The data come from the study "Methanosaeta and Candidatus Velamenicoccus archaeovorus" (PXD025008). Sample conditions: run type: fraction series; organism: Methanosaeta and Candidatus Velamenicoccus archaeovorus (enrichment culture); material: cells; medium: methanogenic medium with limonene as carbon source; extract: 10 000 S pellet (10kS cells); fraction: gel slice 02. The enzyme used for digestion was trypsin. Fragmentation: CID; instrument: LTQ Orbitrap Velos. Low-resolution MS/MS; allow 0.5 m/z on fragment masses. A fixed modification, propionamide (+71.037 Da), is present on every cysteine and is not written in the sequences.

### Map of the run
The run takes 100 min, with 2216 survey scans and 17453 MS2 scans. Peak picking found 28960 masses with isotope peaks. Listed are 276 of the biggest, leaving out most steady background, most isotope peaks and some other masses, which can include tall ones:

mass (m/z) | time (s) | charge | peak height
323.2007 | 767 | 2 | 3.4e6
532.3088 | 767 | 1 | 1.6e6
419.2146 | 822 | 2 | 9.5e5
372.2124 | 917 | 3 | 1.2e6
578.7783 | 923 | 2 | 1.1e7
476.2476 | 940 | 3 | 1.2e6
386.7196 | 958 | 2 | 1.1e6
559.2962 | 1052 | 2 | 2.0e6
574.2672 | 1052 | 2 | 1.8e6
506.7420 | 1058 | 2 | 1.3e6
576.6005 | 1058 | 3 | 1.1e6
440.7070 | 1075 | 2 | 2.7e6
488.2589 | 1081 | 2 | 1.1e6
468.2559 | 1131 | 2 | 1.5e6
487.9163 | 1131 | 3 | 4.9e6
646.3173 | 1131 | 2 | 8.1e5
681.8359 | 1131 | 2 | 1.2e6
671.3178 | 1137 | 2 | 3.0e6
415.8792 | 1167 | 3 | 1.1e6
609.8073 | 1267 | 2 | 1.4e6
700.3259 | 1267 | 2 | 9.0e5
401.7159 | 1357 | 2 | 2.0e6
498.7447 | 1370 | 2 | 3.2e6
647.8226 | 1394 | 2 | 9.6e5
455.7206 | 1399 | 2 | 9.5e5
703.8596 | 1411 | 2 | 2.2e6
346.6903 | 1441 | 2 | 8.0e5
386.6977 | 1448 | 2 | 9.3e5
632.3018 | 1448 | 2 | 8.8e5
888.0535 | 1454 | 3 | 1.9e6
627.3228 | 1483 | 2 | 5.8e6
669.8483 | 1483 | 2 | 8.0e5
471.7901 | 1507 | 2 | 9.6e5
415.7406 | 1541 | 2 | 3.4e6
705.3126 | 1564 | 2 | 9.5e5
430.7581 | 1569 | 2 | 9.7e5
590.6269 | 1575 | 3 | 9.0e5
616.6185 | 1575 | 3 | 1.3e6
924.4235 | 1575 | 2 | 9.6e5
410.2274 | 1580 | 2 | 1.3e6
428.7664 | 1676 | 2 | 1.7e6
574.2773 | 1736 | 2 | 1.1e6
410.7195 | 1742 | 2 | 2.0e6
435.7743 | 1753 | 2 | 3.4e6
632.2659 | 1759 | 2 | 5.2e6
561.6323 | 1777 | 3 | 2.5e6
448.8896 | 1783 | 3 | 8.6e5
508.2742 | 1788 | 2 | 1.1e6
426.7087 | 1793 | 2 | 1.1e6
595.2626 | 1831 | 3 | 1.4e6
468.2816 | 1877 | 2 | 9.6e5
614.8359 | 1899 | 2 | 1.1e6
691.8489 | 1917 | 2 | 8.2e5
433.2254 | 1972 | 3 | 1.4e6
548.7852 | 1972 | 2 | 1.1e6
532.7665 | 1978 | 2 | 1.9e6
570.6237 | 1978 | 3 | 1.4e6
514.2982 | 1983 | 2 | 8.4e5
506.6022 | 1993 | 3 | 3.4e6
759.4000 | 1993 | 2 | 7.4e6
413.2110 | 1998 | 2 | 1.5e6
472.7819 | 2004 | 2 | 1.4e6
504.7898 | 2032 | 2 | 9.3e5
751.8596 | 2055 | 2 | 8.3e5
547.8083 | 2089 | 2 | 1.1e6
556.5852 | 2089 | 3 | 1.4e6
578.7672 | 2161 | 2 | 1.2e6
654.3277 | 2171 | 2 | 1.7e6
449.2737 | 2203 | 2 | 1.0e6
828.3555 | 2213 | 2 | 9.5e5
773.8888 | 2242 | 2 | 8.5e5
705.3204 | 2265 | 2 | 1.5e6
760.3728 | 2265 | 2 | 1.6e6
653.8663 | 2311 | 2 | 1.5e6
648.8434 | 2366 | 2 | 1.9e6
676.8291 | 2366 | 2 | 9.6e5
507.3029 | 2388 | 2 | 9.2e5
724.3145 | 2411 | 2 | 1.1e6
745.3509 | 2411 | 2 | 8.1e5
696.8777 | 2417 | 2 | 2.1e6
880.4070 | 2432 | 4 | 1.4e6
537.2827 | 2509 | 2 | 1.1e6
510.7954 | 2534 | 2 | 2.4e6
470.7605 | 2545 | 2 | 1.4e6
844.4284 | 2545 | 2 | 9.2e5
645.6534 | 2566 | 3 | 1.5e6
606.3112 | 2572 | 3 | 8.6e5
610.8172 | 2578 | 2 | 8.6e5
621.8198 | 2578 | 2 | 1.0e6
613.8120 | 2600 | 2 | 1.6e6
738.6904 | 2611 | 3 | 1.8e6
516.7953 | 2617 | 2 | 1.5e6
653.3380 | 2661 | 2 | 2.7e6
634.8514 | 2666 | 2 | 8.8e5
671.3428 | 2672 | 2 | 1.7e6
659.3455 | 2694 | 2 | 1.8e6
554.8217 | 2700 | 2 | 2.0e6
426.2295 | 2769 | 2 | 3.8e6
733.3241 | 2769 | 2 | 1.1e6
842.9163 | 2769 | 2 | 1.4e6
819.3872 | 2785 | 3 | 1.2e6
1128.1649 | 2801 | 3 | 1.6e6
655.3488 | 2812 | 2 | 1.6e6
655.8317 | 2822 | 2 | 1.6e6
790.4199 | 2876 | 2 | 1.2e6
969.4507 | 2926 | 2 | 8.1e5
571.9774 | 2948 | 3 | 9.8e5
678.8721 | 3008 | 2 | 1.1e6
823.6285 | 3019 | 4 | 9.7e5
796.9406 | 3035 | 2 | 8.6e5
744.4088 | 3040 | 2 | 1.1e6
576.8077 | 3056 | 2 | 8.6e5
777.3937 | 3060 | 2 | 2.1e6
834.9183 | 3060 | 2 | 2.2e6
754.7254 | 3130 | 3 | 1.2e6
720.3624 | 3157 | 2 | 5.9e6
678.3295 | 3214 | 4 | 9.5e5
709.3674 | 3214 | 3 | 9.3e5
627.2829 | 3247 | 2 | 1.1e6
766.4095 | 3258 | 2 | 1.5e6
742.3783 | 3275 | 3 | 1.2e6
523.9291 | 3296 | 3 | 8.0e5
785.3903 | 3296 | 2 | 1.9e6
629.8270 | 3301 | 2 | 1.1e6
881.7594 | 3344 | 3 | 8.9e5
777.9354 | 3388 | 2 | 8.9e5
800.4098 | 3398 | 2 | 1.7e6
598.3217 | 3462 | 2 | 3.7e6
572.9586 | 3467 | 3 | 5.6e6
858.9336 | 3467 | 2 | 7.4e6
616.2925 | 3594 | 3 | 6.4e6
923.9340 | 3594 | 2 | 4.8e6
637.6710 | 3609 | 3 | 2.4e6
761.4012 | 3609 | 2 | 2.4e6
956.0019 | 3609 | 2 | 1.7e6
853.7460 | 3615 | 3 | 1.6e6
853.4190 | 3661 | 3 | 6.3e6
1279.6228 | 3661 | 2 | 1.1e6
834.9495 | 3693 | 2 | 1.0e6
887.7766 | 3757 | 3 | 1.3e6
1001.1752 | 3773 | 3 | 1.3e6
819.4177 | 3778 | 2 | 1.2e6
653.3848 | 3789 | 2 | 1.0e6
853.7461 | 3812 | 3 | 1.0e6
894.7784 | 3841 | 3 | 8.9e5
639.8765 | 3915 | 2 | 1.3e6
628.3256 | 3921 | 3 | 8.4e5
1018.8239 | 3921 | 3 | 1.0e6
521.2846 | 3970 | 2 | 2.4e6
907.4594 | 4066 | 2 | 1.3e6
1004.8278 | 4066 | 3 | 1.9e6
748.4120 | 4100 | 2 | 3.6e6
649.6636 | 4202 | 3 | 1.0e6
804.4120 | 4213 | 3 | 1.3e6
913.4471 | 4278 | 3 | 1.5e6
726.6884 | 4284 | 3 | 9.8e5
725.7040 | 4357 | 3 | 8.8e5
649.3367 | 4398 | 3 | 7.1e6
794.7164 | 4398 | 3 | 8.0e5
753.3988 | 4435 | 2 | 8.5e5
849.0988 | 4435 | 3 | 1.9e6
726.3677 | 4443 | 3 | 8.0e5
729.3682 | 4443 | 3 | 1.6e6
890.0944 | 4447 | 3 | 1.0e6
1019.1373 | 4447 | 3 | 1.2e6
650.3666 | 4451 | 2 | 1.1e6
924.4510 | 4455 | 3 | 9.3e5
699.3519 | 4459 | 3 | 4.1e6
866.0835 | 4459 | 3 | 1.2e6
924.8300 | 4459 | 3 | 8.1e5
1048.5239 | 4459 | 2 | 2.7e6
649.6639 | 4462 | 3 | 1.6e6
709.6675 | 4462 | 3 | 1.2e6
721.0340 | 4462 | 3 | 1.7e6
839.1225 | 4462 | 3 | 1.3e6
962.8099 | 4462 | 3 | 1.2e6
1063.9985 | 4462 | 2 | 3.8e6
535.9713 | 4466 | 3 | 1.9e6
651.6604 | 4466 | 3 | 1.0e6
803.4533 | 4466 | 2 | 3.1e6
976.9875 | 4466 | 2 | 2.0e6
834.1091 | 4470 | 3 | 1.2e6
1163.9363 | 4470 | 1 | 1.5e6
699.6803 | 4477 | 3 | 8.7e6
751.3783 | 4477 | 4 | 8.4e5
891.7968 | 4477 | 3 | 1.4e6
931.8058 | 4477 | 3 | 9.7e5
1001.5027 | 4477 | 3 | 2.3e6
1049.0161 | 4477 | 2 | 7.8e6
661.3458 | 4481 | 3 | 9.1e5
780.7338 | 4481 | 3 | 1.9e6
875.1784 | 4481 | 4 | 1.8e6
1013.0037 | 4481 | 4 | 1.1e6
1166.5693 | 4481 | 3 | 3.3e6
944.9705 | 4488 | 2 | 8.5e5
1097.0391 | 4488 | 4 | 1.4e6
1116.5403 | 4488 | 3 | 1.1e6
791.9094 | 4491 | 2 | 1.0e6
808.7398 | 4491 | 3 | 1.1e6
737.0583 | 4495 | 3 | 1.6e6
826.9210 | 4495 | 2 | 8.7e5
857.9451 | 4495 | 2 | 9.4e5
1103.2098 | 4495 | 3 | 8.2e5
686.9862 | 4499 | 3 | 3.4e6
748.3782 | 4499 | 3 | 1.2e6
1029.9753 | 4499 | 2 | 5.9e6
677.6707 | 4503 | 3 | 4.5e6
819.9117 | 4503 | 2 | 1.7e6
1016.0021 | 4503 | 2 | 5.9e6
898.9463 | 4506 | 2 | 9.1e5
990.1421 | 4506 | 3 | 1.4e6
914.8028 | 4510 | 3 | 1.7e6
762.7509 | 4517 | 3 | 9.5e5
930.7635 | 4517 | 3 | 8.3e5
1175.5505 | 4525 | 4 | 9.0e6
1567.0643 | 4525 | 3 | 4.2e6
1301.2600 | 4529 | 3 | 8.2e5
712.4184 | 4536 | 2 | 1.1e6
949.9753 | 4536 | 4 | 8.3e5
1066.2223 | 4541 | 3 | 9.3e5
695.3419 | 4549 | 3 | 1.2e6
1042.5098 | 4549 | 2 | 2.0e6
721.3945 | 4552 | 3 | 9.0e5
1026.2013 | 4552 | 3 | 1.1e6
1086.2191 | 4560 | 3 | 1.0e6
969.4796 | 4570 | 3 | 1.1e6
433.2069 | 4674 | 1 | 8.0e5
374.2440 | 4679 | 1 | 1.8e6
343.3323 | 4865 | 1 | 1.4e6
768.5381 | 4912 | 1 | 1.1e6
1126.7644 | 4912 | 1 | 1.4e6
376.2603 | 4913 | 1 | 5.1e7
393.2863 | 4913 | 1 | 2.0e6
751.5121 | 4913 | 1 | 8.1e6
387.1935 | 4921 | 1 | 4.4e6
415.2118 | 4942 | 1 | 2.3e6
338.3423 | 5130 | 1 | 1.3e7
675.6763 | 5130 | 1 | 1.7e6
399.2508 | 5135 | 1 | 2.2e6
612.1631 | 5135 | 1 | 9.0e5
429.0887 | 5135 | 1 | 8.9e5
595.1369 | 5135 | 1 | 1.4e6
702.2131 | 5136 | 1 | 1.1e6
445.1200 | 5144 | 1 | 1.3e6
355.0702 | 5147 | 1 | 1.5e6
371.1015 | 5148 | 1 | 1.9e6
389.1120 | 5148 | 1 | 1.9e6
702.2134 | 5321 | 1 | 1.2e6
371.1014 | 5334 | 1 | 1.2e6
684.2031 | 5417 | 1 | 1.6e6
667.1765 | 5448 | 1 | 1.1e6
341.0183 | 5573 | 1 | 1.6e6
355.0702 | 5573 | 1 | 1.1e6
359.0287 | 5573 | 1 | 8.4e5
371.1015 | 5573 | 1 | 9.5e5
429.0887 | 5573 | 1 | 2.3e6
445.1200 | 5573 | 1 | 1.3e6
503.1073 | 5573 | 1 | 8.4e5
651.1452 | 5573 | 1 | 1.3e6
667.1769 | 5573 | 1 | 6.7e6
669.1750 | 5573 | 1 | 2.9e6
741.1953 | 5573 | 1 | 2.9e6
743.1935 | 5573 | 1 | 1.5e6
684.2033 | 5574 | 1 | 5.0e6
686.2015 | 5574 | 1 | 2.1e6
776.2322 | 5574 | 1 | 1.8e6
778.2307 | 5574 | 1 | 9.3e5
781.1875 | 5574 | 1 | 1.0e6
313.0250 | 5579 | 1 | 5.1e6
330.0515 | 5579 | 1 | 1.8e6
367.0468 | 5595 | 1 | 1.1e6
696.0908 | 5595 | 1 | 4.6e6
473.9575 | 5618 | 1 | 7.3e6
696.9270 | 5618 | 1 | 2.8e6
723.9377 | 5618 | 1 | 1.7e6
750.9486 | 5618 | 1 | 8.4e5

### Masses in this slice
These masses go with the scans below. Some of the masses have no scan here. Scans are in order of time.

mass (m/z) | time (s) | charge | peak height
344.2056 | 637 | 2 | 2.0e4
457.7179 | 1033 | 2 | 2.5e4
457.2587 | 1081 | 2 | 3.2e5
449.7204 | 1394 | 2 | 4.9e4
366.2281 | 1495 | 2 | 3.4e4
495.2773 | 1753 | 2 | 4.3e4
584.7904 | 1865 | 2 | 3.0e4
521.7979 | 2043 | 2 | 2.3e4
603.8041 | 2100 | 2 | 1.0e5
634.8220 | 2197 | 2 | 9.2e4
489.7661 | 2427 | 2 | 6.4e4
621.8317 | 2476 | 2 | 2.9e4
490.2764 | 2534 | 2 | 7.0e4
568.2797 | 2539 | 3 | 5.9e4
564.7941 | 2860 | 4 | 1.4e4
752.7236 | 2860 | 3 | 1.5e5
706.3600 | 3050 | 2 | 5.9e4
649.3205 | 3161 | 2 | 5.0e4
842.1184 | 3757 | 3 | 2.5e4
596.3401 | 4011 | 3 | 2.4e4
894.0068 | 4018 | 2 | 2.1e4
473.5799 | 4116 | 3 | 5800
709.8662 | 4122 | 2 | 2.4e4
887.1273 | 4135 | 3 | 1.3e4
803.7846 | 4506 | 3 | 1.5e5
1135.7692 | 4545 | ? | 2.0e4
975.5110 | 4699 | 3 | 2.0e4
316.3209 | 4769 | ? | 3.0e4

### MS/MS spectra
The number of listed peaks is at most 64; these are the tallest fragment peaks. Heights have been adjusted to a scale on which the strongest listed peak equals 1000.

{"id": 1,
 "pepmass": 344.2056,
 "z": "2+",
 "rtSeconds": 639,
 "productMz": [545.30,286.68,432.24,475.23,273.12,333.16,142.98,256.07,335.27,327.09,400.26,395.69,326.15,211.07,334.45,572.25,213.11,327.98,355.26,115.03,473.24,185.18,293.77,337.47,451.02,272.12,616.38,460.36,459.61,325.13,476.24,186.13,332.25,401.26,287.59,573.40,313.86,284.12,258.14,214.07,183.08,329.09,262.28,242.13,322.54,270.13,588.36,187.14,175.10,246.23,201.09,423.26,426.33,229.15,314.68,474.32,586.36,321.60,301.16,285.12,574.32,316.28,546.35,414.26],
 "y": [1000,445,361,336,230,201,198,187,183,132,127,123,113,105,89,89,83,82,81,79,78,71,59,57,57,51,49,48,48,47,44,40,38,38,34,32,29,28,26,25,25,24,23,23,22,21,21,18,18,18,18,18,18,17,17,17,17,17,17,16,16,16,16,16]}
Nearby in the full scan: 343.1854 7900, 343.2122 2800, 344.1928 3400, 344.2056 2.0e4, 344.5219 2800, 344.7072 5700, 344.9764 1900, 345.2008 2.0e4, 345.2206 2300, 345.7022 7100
Likeliest peptide: AALVADK
Estimated confidence: near certain, 98%
Close rivals: n/a
Peak assignments: a2 at 115.03; b2 at 142.98; b3 at 256.07; y5++ at 273.12; y3 at 333.16; prec-H2O++ at 335.27; b4 at 355.26; y4 at 432.24; y5 at 545.30; y5 isotope at 546.35; y6 at 616.38

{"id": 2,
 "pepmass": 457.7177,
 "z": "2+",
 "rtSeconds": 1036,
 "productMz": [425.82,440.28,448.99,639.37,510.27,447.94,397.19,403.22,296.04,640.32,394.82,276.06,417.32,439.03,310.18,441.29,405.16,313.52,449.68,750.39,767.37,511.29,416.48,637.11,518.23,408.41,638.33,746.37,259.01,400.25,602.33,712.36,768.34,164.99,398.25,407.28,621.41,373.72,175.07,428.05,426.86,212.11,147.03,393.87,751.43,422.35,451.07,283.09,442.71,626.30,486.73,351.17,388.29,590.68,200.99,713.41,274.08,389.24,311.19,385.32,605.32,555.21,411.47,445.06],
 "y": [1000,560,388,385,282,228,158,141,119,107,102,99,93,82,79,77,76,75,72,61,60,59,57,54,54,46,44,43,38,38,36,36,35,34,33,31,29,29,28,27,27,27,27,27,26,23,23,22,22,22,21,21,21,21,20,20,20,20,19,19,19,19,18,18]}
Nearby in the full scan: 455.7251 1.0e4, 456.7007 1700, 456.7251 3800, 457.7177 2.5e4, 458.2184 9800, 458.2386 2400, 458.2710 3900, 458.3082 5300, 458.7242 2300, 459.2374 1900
Likeliest peptide: M[+15.9949]QELSYK
Estimated confidence: near certain, 99%
Close rivals: n/a
Peak assignments: y1 at 147.03; b2-NH3 at 259.01; b2 at 276.06; y2 at 310.18; y3 at 397.19; y3 isotope at 398.25; b3 at 405.16; prec-H2O++ at 448.99; y4 at 510.27; y4 isotope at 511.29; b4 at 518.23; b5 at 605.32; y5-H2O at 621.41; y5 at 639.37; y5 isotope at 640.32; y6 at 767.37; b6 at 768.34

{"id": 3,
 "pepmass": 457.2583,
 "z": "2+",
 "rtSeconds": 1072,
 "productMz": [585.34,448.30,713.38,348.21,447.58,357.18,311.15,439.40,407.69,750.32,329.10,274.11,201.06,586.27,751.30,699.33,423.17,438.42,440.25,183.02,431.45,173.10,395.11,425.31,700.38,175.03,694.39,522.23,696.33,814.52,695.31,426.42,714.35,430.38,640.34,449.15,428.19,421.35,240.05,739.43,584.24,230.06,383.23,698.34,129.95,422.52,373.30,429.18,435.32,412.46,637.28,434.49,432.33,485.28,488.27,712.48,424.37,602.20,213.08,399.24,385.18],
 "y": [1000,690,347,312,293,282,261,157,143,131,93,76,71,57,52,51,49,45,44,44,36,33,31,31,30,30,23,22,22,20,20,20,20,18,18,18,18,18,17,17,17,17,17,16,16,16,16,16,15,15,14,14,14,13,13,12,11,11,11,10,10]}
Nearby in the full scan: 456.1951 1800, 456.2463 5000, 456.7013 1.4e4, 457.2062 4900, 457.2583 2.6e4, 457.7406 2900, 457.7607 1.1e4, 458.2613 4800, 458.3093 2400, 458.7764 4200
Likeliest peptide: VTQPDVVR
Estimated confidence: near certain, 99%
Close rivals: n/a
Peak assignments: a2 at 173.10; y1 at 175.03; b2-H2O at 183.02; b2 at 201.06; y2 at 274.11; b3-H2O at 311.15; b3 at 329.10; y6-H2O++ at 348.21; y6++ at 357.18; y7++ at 407.69; prec-H2O++ at 448.30; y5 at 585.34; y5 isotope at 586.27; y6-NH3 at 696.33; y6 at 713.38; y6 isotope at 714.35

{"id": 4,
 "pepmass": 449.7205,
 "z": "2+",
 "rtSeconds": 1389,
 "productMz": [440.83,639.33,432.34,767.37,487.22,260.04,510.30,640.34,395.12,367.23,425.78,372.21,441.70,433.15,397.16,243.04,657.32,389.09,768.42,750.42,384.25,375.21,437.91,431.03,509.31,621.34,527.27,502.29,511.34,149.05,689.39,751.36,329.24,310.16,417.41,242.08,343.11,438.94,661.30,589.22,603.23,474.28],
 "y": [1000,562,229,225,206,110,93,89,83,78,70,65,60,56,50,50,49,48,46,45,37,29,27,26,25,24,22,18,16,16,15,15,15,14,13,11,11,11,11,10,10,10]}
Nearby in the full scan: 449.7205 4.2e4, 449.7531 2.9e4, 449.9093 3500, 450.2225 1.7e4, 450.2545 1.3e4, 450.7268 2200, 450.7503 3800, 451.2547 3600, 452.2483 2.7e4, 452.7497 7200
Against scan 2, this peptide measures about 15.99 Da lighter. The peaks in common include scan 2's y2, y3, y4, y5 and y6. Shifted by that mass: that scan's b2 to 260.04, b3 to 389.09, b5 to 589.22.
Likeliest peptide: MQELSYK
Estimated confidence: near certain, 99%
Close rivals: n/a
Peak assignments: b2-NH3 at 243.04; b2 at 260.04; y2 at 310.16; b3-NH3 at 372.21; y6++ at 384.25; b3 at 389.09; y3 at 397.16; prec-H2O++ at 440.83; y4 at 510.30; y4 isotope at 511.34; b5 at 589.22; y5-H2O at 621.34; y5 at 639.33; y5 isotope at 640.34; y6-NH3 at 750.42; y6-NH3 isotope at 751.36; y6 at 767.37; y6 isotope at 768.42

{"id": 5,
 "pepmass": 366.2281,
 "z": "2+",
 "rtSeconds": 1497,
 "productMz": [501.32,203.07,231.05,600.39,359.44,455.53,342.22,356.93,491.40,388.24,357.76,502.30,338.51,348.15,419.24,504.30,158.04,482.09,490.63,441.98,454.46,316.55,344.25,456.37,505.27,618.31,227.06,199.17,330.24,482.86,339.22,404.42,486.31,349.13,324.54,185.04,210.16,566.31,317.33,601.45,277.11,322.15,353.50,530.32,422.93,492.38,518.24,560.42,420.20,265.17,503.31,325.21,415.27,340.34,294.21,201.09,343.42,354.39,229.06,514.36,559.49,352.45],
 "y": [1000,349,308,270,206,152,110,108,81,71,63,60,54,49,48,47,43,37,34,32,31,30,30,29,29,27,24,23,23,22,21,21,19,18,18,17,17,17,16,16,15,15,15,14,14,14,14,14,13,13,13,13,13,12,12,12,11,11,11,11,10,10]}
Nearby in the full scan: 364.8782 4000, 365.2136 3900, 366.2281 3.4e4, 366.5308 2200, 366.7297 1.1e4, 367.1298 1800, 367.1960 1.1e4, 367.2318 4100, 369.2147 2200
Likeliest peptide: MVLAVAK
Estimated confidence: very likely, 95%
Close rivals: n/a
Peak assignments: a2 at 203.07; b2 at 231.05; b3 at 344.25; prec-H2O++ at 356.93; y4 at 388.24; y5 at 501.32; y5 isotope at 502.30; y6 at 600.39; y6 isotope at 601.45

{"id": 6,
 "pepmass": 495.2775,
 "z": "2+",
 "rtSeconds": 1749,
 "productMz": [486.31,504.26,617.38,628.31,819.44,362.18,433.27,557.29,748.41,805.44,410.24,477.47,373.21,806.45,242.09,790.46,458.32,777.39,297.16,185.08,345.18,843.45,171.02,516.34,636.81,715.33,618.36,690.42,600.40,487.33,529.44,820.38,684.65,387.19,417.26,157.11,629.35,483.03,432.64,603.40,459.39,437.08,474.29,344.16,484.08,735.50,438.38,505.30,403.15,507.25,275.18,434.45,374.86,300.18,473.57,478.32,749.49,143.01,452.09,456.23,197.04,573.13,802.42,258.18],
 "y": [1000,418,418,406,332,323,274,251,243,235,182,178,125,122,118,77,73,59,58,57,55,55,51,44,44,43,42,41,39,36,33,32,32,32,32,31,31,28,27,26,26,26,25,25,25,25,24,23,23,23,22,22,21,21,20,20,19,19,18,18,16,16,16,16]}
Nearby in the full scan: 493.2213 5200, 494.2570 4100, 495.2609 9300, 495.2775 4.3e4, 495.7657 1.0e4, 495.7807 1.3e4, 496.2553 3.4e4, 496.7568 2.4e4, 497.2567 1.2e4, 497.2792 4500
Likeliest peptide: GLAMIAASQK
Estimated confidence: near certain, 99%
Close rivals: n/a
Peak assignments: b2 at 171.02; b3 at 242.09; y2-NH3 at 258.18; y2 at 275.18; y3-H2O at 344.16; y3 at 362.18; b4 at 373.21; y8++ at 410.24; y4 at 433.27; y4 isotope at 434.45; y5 at 504.26; y5 isotope at 505.30; b6 at 557.29; y6 at 617.38; y6 isotope at 618.36; b7 at 628.31; b7 isotope at 629.35; b8 at 715.33; y7 at 748.41; y7 isotope at 749.49; y8-NH3 at 802.42; y8 at 819.44; y8 isotope at 820.38; b9 at 843.45

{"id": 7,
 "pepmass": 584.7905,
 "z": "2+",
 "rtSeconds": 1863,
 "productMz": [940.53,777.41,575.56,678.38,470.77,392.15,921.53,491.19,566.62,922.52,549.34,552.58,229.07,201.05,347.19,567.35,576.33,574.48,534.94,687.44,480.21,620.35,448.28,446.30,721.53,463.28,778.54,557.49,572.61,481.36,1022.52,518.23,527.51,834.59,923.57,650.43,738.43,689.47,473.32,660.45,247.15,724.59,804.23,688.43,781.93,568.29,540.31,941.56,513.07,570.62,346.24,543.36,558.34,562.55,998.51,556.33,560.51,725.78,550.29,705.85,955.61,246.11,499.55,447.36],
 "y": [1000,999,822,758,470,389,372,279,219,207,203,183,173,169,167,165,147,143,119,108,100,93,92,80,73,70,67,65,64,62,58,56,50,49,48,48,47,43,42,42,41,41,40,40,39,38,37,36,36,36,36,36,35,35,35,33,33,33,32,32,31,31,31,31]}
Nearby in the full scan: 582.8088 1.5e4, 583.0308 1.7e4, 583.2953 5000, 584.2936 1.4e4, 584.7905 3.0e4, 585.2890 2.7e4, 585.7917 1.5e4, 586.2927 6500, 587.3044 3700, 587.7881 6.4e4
Likeliest peptide: DLYVETTAEK
Estimated confidence: near certain, 99%
Close rivals: n/a
Peak assignments: a2 at 201.05; b2 at 229.07; y3 at 347.19; b3 at 392.15; y4 at 448.28; a4 at 463.28; y8++ at 470.77; b4-H2O at 473.32; b4 at 491.19; y5 at 549.34; y5 isotope at 550.29; prec-H2O++ at 575.56; b5 at 620.35; y6-H2O at 660.45; y6 at 678.38; b6 at 721.53; y7 at 777.41; y7 isotope at 778.54; y8 at 940.53; y8 isotope at 941.56; b9 at 1022.52

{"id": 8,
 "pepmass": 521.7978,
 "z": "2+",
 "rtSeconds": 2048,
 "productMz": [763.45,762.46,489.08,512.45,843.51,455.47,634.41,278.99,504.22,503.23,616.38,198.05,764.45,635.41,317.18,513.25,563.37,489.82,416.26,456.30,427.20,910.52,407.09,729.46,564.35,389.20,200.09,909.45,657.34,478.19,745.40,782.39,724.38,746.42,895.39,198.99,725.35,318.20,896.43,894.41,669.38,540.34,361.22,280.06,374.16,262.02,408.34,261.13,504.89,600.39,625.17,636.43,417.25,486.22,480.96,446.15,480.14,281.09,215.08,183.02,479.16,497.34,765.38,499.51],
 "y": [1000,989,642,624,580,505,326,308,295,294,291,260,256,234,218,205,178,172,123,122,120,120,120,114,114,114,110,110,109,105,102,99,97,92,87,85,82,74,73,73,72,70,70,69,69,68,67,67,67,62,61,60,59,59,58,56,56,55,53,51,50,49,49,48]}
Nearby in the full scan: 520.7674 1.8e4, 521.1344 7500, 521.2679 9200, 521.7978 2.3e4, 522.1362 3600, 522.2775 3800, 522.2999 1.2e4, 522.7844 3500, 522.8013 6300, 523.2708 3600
Likeliest peptide: AQNLLEINK
Estimated confidence: near certain, 99%
Close rivals: n/a
Peak assignments: b2-NH3 at 183.02; b2 at 200.09; y2 at 261.13; y3 at 374.16; b4 at 427.20; y4 at 503.23; prec-H2O++ at 512.45; b5 at 540.34; y5 at 616.38; b6 at 669.38; y6 at 729.46; b7 at 782.39; y7 at 843.51

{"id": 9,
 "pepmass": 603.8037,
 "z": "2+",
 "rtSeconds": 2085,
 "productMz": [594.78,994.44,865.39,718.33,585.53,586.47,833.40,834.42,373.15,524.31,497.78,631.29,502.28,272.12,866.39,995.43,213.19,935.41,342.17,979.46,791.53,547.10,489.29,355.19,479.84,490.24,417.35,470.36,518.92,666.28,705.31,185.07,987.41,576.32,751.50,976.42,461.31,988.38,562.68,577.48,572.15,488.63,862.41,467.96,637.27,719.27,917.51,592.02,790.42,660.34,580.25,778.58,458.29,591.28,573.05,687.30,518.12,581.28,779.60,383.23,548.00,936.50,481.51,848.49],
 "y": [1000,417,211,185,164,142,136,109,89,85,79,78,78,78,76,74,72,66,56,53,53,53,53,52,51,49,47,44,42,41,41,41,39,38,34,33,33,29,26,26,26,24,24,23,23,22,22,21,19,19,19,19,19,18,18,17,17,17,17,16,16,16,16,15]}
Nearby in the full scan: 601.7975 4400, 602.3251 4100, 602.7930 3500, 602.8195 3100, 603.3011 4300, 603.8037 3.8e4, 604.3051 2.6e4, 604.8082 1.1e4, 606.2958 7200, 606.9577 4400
Likeliest peptide: LVEFSEETPR
Estimated confidence: near certain, 99%
Close rivals: n/a
Peak assignments: a2 at 185.07; b2 at 213.19; y2 at 272.12; b3 at 342.17; y3-H2O at 355.19; y3 at 373.15; a4 at 461.31; b4 at 489.29; y8++ at 497.78; y4 at 502.28; b5 at 576.32; prec-H2O++ at 594.78; y5 at 631.29; b6-H2O at 687.30; b6 at 705.31; y6 at 718.33; y6 isotope at 719.27; b7 at 834.42; y7 at 865.39; y7 isotope at 866.39; b8-H2O at 917.51; b8 at 935.41; b8 isotope at 936.50; y8-H2O at 976.42; y8 at 994.44; y8 isotope at 995.43

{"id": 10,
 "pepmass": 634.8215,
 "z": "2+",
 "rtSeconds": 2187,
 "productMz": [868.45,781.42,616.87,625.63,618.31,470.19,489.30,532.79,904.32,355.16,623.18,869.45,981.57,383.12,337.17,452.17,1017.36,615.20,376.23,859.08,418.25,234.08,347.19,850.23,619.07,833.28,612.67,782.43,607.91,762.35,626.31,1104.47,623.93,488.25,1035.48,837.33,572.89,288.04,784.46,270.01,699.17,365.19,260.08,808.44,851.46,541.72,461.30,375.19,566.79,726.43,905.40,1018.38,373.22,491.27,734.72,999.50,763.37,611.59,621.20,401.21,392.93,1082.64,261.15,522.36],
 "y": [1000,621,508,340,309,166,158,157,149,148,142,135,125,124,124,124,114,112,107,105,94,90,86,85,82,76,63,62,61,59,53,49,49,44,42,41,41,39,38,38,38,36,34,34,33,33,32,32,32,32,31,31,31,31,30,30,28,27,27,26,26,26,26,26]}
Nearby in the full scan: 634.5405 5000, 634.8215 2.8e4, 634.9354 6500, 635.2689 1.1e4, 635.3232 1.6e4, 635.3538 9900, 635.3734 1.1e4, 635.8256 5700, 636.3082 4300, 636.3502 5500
Likeliest peptide: EGTISYEAALSK
Estimated confidence: near certain, 99%
Close rivals: n/a
Peak assignments: y2 at 234.08; a3 at 260.08; b3-H2O at 270.01; b3 at 288.04; y3 at 347.19; a4 at 373.22; b4-H2O at 383.12; y4 at 418.25; b5-H2O at 470.19; b5 at 488.25; y5 at 489.30; y9++ at 491.27; y10-H2O++ at 532.79; y6 at 618.31; prec-H2O++ at 625.63; b7-H2O at 762.35; y7 at 781.42; y7 isotope at 782.43; b8-H2O at 833.28; y8 at 868.45; y8 isotope at 869.45; b9-H2O at 904.32; b9-H2O isotope at 905.40; y9 at 981.57; b10 at 1035.48; y10 at 1082.64; b11-H2O at 1104.47

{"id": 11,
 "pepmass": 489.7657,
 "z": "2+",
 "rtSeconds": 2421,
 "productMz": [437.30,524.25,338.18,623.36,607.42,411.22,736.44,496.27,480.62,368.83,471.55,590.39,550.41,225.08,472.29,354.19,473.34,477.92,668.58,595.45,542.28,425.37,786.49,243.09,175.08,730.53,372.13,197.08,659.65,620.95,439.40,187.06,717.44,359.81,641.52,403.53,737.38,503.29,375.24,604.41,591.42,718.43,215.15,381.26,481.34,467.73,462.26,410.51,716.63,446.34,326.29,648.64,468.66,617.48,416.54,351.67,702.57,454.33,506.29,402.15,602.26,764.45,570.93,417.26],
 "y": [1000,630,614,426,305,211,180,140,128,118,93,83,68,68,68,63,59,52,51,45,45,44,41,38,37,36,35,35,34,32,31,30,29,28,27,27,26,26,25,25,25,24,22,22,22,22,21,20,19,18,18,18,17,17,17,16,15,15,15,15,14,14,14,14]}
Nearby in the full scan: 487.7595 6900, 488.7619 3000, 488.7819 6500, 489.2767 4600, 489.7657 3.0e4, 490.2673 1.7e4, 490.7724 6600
Likeliest peptide: ELEGLVYR
Estimated confidence: near certain, 99%
Close rivals: n/a
Peak assignments: y1 at 175.08; a2 at 215.15; b2-H2O at 225.08; b2 at 243.09; y2 at 338.18; b3-H2O at 354.19; y6++ at 368.83; b3 at 372.13; b4-H2O at 411.22; y3 at 437.30; prec-H2O++ at 480.62; b5-H2O at 524.25; b5 at 542.28; y4 at 550.41; y5-NH3 at 590.39; y5-NH3 isotope at 591.42; y5 at 607.42; b6-H2O at 623.36; y6 at 736.44; y6 isotope at 737.38; b7-H2O at 786.49

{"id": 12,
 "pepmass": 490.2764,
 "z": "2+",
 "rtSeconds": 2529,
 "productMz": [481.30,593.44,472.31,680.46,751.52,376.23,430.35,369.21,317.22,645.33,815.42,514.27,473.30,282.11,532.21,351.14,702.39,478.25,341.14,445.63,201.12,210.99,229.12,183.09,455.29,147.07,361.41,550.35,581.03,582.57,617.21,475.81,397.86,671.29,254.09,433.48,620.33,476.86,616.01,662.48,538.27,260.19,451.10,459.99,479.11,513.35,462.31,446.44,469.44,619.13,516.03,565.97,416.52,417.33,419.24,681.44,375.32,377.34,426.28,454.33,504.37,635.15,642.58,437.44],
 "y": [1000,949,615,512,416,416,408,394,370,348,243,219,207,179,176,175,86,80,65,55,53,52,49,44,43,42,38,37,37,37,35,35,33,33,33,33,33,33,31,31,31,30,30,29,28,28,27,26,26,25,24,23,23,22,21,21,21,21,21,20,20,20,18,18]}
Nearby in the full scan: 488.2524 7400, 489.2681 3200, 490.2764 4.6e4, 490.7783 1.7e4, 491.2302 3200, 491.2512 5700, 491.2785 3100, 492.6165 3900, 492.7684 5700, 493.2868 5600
Likeliest peptide: EVASYLGLK
Estimated confidence: near certain, 99%
Close rivals: n/a
Peak assignments: y1 at 147.07; a2 at 201.12; b2 at 229.12; y2 at 260.19; b3-H2O at 282.11; y3 at 317.22; b4-H2O at 369.21; y7++ at 376.23; y4 at 430.35; prec-H2O++ at 481.30; b5-H2O at 532.21; b5 at 550.35; y5 at 593.44; b6-H2O at 645.33; y6-H2O at 662.48; y6 at 680.46; y6 isotope at 681.44; b7-H2O at 702.39; y7 at 751.52; b8-H2O at 815.42

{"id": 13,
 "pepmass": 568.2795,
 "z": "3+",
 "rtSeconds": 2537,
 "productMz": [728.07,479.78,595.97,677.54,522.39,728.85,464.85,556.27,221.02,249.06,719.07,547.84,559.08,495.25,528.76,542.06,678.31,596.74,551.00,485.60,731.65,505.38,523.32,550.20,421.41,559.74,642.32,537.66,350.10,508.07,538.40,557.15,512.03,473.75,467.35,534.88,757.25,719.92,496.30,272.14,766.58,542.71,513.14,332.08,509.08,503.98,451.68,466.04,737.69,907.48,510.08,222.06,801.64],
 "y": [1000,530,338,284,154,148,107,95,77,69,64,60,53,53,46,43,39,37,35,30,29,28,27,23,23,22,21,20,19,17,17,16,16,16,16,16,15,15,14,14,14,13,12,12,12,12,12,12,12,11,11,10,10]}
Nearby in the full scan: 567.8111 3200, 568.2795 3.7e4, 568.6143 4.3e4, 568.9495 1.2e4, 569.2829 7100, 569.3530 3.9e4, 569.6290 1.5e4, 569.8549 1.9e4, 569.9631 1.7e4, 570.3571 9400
Likeliest peptide: TFTYFDSPACVKPR
Estimated confidence: near certain, 99%
Close rivals: n/a
Peak assignments: a2 at 221.02; b2 at 249.06; y7++ at 421.41; y8++ at 464.85; y12-H2O+++ or b8++ at 479.78; b4-H2O at 495.25; b4-H2O isotope at 496.30; y9++ at 522.39; y10++ at 595.97; b5-H2O at 642.32; y11++ at 677.54; y12++ at 728.07

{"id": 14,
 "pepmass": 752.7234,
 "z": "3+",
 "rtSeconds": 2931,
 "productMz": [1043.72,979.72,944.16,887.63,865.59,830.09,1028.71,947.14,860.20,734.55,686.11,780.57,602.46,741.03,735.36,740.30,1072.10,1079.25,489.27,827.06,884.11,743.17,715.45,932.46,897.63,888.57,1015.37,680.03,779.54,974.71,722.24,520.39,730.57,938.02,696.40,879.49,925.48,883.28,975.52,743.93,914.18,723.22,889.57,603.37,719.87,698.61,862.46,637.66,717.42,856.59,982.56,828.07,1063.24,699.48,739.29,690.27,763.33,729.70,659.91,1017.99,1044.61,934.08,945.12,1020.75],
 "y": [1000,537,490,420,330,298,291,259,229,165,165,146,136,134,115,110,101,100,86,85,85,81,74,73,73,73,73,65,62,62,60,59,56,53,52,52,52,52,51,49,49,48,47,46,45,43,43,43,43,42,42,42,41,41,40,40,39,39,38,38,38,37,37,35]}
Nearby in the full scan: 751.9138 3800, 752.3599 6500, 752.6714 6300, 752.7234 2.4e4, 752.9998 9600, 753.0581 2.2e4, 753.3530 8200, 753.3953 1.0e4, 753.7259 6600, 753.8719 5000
Likeliest peptide: VAGAALDVYVEEPPKDCPLAK
Estimated confidence: near certain, 99%
Close rivals: n/a
Peak assignments: y5 at 602.46; y5 isotope at 603.37; y6 at 717.42; y13++ at 780.57; y14++ at 830.09; b9 at 860.20; y15++ at 887.63; y16++ at 944.16; y17++ at 979.72; y19++ at 1043.72; y20++ at 1079.25

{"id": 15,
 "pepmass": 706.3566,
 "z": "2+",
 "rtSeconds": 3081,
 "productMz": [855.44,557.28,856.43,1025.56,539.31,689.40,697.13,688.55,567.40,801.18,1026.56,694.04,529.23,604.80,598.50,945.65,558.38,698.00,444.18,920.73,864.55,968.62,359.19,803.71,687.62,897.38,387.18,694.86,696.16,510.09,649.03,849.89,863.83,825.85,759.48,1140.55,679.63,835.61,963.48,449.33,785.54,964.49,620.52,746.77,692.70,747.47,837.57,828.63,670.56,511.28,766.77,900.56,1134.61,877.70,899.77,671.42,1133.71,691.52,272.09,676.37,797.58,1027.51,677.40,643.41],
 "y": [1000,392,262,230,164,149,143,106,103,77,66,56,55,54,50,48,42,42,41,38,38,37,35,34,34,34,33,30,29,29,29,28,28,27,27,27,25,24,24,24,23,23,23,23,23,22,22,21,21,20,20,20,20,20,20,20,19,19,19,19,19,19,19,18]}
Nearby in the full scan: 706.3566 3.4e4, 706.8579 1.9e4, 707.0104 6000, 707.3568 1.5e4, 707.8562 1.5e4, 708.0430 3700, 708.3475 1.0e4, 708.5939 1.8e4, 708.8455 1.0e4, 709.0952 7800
Likeliest peptide: DTGIGIPEEDLPR
Estimated confidence: near certain, 99%
Close rivals: n/a
Peak assignments: a4 at 359.19; b4 at 387.18; b5 at 444.18; b6-H2O at 539.31; b6 at 557.28; b6 isotope at 558.38; prec-H2O++ at 697.13; y7 at 855.44; y7 isotope at 856.43; y8 at 968.62; y9 at 1025.56; y9 isotope at 1026.56; b10 at 1027.51; b11 at 1140.55

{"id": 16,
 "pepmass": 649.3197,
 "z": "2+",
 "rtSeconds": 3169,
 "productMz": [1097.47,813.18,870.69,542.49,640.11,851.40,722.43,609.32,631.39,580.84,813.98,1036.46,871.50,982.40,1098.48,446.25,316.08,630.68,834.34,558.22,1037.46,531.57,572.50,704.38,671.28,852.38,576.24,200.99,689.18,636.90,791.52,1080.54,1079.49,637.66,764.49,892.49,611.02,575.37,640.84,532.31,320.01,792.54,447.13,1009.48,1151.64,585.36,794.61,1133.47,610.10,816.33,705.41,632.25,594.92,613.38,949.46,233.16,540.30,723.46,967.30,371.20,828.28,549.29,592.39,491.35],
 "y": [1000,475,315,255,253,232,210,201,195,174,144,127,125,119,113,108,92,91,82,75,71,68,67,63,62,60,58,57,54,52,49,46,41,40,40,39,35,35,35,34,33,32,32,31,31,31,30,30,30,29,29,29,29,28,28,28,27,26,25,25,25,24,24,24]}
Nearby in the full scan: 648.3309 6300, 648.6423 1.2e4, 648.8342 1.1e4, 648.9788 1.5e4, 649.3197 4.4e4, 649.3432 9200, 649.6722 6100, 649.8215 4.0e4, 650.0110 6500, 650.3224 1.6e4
Likeliest peptide: TVDMELYDIAK
Estimated confidence: near certain, 99%
Close rivals: n/a
Peak assignments: b3 at 316.08; y4 at 446.25; b4 at 447.13; y9++ at 549.29; b5-H2O at 558.22; b5 at 576.24; y5 at 609.32; prec-H2O++ at 640.11; b6-H2O at 671.28; b6 at 689.18; y6-H2O at 704.38; y6 at 722.43; y6 isotope at 723.46; b7-H2O or y7-NH3 at 834.34; y7 at 851.40; b7 at 852.38; b8-H2O at 949.46; b8 at 967.30; y8 at 982.40; y9-H2O at 1079.49; y9 at 1097.47; y9 isotope at 1098.48; b10-H2O at 1133.47

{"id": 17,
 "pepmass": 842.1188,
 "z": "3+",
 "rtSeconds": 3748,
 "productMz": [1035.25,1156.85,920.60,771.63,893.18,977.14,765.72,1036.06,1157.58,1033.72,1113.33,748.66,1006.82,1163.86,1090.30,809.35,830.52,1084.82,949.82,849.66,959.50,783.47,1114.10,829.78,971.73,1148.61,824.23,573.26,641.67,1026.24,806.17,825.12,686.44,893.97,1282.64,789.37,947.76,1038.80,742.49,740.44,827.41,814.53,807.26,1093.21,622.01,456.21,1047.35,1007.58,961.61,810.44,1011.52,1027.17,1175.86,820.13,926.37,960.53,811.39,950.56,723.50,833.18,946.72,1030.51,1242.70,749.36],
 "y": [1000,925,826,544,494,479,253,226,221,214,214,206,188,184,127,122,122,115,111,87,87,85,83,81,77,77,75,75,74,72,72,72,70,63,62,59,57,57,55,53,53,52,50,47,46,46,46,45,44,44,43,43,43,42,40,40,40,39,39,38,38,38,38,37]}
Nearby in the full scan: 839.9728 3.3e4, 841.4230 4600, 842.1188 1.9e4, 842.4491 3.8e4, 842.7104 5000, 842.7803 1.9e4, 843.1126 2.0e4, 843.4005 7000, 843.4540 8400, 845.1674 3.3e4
Likeliest peptide: VLSGVGNLSSDGRPILGLDAEDLAR
Estimated confidence: near certain, 99%
Close rivals: n/a
Peak assignments: b13++ at 622.01; b8 at 740.44; y14++ at 748.66; y23+++ at 771.63; b16++ at 783.47; y7 at 789.37; y15++ at 806.17; y24+++ or b9-H2O at 809.35; b9 at 827.41; y16++ at 849.66; y17++ at 893.18; y18++ at 949.82; y9 at 959.50; y9 isotope at 960.53; b20++ at 961.61; y19++ at 1006.82; b11-H2O at 1011.52; y20++ at 1035.25; y21++ at 1084.82; y22++ at 1113.33; y23++ at 1156.85; b24++ at 1175.86; b13 at 1242.70; y12 at 1282.64

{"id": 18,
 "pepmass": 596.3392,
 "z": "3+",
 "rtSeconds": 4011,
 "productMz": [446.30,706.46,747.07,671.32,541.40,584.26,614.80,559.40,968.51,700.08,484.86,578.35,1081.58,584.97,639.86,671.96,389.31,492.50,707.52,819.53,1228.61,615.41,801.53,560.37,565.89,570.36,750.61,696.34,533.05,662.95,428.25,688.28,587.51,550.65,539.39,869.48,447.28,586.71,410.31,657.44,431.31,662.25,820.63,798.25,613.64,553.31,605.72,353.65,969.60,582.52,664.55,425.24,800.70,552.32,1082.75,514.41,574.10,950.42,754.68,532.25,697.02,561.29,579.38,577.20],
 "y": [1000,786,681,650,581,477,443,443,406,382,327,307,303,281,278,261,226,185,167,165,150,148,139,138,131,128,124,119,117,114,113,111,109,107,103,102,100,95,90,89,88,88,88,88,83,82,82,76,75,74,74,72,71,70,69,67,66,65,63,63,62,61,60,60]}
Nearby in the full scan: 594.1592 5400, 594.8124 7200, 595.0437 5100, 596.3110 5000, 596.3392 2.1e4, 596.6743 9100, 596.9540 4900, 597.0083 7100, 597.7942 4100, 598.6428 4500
Likeliest peptide: QVTLQSPDVIFIGTIR
Estimated confidence: near certain, 99%
Close rivals: n/a
Peak assignments: y6++ at 353.65; y3 at 389.31; y7++ at 410.31; b4-NH3 at 425.24; y4-H2O at 428.25; y4 at 446.30; y4 isotope at 447.28; b9++ at 484.86; b10-H2O++ at 532.25; b10++ at 541.40; b5-H2O at 552.32; b5-NH3 at 553.31; y5 at 559.40; y5 isotope at 560.37; y10++ at 565.89; b5 at 570.36; b11++ at 614.80; b6 at 657.44; y12-H2O++ at 664.55; b12++ at 671.32; b13++ at 700.08; y6 at 706.46; y6 isotope at 707.52; b14++ at 750.61; y7-H2O at 801.53; y7 at 819.53; y7 isotope at 820.63; b8 at 869.48; b9-H2O at 950.42; b9 at 968.51; b9 isotope at 969.60; b10 at 1081.58; b10 isotope at 1082.75; b11 at 1228.61

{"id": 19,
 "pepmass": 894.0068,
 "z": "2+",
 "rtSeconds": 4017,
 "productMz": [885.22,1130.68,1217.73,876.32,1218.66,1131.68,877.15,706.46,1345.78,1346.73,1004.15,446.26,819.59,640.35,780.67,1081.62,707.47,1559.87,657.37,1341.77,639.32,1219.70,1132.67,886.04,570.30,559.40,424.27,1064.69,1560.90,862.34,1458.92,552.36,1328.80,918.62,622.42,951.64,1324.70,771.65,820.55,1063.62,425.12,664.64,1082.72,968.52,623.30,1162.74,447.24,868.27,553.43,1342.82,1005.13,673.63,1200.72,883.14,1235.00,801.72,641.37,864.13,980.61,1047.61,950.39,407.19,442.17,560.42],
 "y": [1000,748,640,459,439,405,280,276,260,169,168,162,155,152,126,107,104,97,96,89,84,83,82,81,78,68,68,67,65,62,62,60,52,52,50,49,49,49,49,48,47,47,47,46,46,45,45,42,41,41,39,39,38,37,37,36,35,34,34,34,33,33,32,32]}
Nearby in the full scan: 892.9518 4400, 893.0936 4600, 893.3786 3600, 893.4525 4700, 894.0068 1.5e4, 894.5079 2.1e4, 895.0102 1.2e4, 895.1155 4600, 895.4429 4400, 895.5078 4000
Same neutral mass as scan 18, in a different charge state and at about the same time. Recurring here: scan 18's b5, b6, b9, b10, y4, y5, y6 and y7.
Likeliest peptide: QVTLQSPDVIFIGTIR
Estimated confidence: near certain, 99%
Close rivals: n/a
Peak assignments: b4-H2O at 424.27; b4 at 442.17; y4 at 446.26; y4 isotope at 447.24; b5-H2O at 552.36; y5 at 559.40; y5 isotope at 560.42; b5 at 570.30; b6-H2O at 639.32; b6-NH3 at 640.35; b6-NH3 isotope at 641.37; b6 at 657.37; y12++ at 673.63; y6 at 706.46; y6 isotope at 707.47; y14++ at 780.67; y7 at 819.59; y7 isotope at 820.55; prec-H2O++ at 885.22; y8 at 918.62; b9-NH3 at 951.64; b9 at 968.52; b10-H2O at 1063.62; b10-NH3 at 1064.69; b10 at 1081.62; b10 isotope at 1082.72; y10 at 1130.68; y10 isotope at 1131.68; y11 at 1217.73; y11 isotope at 1218.66; b12-NH3 at 1324.70; y12-NH3 at 1328.80; b12 at 1341.77; b12 isotope at 1342.82; y12 at 1345.78; y12 isotope at 1346.73; y13 at 1458.92; y14 at 1559.87; y14 isotope at 1560.90

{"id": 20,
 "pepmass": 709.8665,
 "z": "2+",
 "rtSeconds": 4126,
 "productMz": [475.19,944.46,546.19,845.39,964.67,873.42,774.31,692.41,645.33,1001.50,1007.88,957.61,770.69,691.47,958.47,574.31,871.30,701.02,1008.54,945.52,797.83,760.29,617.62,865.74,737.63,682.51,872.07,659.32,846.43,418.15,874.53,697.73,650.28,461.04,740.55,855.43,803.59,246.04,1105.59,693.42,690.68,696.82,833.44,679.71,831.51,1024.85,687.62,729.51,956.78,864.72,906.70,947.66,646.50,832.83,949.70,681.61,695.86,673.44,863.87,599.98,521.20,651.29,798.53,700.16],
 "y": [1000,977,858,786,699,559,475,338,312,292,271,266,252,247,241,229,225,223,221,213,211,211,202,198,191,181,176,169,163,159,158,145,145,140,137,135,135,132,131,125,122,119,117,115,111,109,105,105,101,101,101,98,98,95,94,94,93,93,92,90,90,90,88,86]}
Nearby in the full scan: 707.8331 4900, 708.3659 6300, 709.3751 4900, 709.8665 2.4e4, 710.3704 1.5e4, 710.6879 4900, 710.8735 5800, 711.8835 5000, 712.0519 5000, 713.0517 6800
Likeliest peptide: ALEFLADIAGGDAR
Estimated confidence: near certain, 99%
Close rivals: n/a
Peak assignments: y2 at 246.04; y4 at 418.15; y5 at 475.19; y6 at 546.19; b5 at 574.31; b6 at 645.33; b6 isotope at 646.50; y7 at 659.32; prec-H2O++ at 701.02; b7 at 760.29; y8 at 774.31; y9 at 845.39; y9 isotope at 846.43; b8-H2O at 855.43; b8 at 873.42; b8 isotope at 874.53; b9 at 944.46; b9 isotope at 945.52; y10 at 958.47; b10 at 1001.50; y11 at 1105.59

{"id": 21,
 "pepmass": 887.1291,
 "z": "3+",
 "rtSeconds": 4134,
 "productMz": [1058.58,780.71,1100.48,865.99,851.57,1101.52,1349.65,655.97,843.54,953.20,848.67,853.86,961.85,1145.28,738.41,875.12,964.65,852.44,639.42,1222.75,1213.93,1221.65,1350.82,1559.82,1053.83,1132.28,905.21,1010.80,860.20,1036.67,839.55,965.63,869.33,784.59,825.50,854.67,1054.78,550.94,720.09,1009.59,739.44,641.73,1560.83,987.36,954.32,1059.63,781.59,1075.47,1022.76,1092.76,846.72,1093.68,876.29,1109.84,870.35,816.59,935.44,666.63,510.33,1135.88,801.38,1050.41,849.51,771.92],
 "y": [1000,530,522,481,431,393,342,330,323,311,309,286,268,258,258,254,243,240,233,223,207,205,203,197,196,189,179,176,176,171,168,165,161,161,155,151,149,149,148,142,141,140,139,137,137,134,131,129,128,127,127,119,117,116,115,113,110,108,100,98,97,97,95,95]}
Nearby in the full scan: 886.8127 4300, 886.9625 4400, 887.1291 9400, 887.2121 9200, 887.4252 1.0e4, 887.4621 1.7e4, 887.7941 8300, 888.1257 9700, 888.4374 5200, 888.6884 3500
Likeliest peptide: LPDRDDIQM[+15.9949]PIQEQLIVELYSK
Estimated confidence: near certain, 99%
Close rivals: n/a
Peak assignments: y4 at 510.33; b9++ at 550.94; y5 at 639.42; b11++ at 655.97; b12++ at 720.09; y6 at 738.41; y6 isotope at 739.44; y13++ at 780.71; b13++ at 784.59; b7 at 825.50; b14-H2O++ at 839.55; b14++ at 848.67; y7 at 851.57; y7 isotope at 852.44; y14++ at 853.86; b15++ at 905.21; b8-H2O at 935.44; b16++ at 961.85; y8 at 964.65; y8 isotope at 965.63; b18++ or y9-NH3 at 1075.47; y9 at 1092.76; b9 at 1100.48; b9 isotope at 1101.52; b19++ at 1132.28; b20++ at 1213.93; y10 at 1221.65; y11 at 1349.65; y11 isotope at 1350.82; y13 at 1559.82; y13 isotope at 1560.83

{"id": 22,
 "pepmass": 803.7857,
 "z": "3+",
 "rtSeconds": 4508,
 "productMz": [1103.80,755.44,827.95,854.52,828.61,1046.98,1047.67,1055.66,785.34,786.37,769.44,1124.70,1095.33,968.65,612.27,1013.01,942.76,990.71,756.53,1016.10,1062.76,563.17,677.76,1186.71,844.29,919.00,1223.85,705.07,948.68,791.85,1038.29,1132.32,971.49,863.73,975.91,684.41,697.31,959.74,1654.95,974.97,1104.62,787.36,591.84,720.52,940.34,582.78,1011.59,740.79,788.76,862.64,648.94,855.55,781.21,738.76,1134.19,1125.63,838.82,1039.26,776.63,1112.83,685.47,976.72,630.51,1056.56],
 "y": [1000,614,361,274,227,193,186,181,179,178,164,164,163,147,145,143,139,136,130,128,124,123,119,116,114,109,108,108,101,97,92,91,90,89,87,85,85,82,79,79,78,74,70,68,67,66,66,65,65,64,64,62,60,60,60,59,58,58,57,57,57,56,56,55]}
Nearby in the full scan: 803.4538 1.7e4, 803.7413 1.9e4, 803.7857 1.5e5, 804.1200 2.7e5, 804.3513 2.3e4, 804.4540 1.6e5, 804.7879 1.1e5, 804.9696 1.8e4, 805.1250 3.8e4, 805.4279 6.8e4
Likeliest peptide: TAIVEGLAQQIVMSNVPEVLIGK
Estimated confidence: near certain, 99%
Close rivals: n/a
Peak assignments: b11++ at 563.17; b12++ at 612.27; b7 at 684.41; b8 or y7 at 755.44; b15-H2O++ at 769.44; b16++ or y15++ at 827.95; y8 at 854.52; y16++ at 863.73; y18++ at 948.68; y9 at 968.65; b19++ at 990.71; b10 at 1011.59; y19++ at 1013.01; b20-H2O++ at 1038.29; b20++ at 1046.98; y10 at 1055.66; y10 isotope at 1056.56; y20++ at 1062.76; b21++ at 1103.80; b11 at 1124.70; b11 isotope at 1125.63; b22++ at 1132.32; y11 at 1186.71; b12 at 1223.85

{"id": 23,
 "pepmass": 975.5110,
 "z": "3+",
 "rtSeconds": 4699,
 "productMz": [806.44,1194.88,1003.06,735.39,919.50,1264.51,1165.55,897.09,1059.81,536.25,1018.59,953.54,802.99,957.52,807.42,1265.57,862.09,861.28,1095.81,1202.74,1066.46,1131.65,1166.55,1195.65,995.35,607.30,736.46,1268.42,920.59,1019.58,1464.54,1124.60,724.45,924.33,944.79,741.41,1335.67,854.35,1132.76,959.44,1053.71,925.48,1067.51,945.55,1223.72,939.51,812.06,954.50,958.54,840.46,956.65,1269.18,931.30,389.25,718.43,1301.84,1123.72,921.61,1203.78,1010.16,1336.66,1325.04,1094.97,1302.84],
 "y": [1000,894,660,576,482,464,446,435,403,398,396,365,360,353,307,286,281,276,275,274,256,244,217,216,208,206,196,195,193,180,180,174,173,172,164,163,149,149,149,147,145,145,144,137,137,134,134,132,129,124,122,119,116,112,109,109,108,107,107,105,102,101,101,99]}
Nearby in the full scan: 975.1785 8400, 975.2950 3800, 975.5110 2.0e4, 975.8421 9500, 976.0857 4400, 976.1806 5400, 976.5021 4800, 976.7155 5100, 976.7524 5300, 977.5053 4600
Likeliest peptide: YDTCAVEAAAVVAESAVAIVLAQAFLEK selected as M+1
Estimated confidence: near certain, 99%
Close rivals: n/a
Peak assignments: y3 at 389.25; y4 at 536.25; y5 at 607.30; y6 at 735.39; y6 isotope at 736.46; b16-H2O++ at 802.99; y7 at 806.44; y7 isotope at 807.42; b16++ at 812.06; b17++ at 861.28; b18++ at 897.09; y8 at 919.50; y8 isotope at 920.59; b8 at 924.33; b19++ at 953.54; b9 at 995.35; b20++ at 1003.06; y9 at 1018.59; y9 isotope at 1019.58; b21++ at 1059.81; b10 at 1066.46; b10 isotope at 1067.51; b22++ at 1094.97; y10 at 1131.65; y10 isotope at 1132.76; b11 at 1165.55; b11 isotope at 1166.55; b24++ at 1194.88; y11 at 1202.74; y11 isotope at 1203.78; b12 at 1264.51; b12 isotope at 1265.57; b25++ at 1268.42; y12 at 1301.84; y12 isotope at 1302.84; b13 at 1335.67; b13 isotope at 1336.66; b14 at 1464.54

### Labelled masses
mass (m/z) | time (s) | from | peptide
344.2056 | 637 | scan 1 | AALVADK
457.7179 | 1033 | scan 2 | M[+15.9949]QELSYK
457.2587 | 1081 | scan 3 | VTQPDVVR
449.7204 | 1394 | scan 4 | MQELSYK
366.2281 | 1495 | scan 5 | MVLAVAK
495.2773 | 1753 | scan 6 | GLAMIAASQK
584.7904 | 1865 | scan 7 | DLYVETTAEK
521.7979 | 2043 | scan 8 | AQNLLEINK
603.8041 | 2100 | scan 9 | LVEFSEETPR
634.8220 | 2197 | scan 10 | EGTISYEAALSK
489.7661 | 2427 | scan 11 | ELEGLVYR
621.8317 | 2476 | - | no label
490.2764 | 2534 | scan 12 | EVASYLGLK
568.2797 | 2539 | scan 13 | TFTYFDSPACVKPR
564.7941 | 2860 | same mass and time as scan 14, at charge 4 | VAGAALDVYVEEPPKDCPLAK
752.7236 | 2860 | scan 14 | VAGAALDVYVEEPPKDCPLAK
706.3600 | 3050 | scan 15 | DTGIGIPEEDLPR
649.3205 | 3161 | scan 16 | TVDMELYDIAK
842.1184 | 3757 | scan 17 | VLSGVGNLSSDGRPILGLDAEDLAR
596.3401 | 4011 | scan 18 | QVTLQSPDVIFIGTIR
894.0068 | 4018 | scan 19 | QVTLQSPDVIFIGTIR
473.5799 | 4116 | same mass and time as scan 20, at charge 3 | ALEFLADIAGGDAR
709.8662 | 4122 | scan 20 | ALEFLADIAGGDAR
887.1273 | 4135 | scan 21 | LPDRDDIQM[+15.9949]PIQEQLIVELYSK
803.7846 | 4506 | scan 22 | TAIVEGLAQQIVMSNVPEVLIGK
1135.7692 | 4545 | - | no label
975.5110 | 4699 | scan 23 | YDTCAVEAAAVVAESAVAIVLAQAFLEK selected as M+1
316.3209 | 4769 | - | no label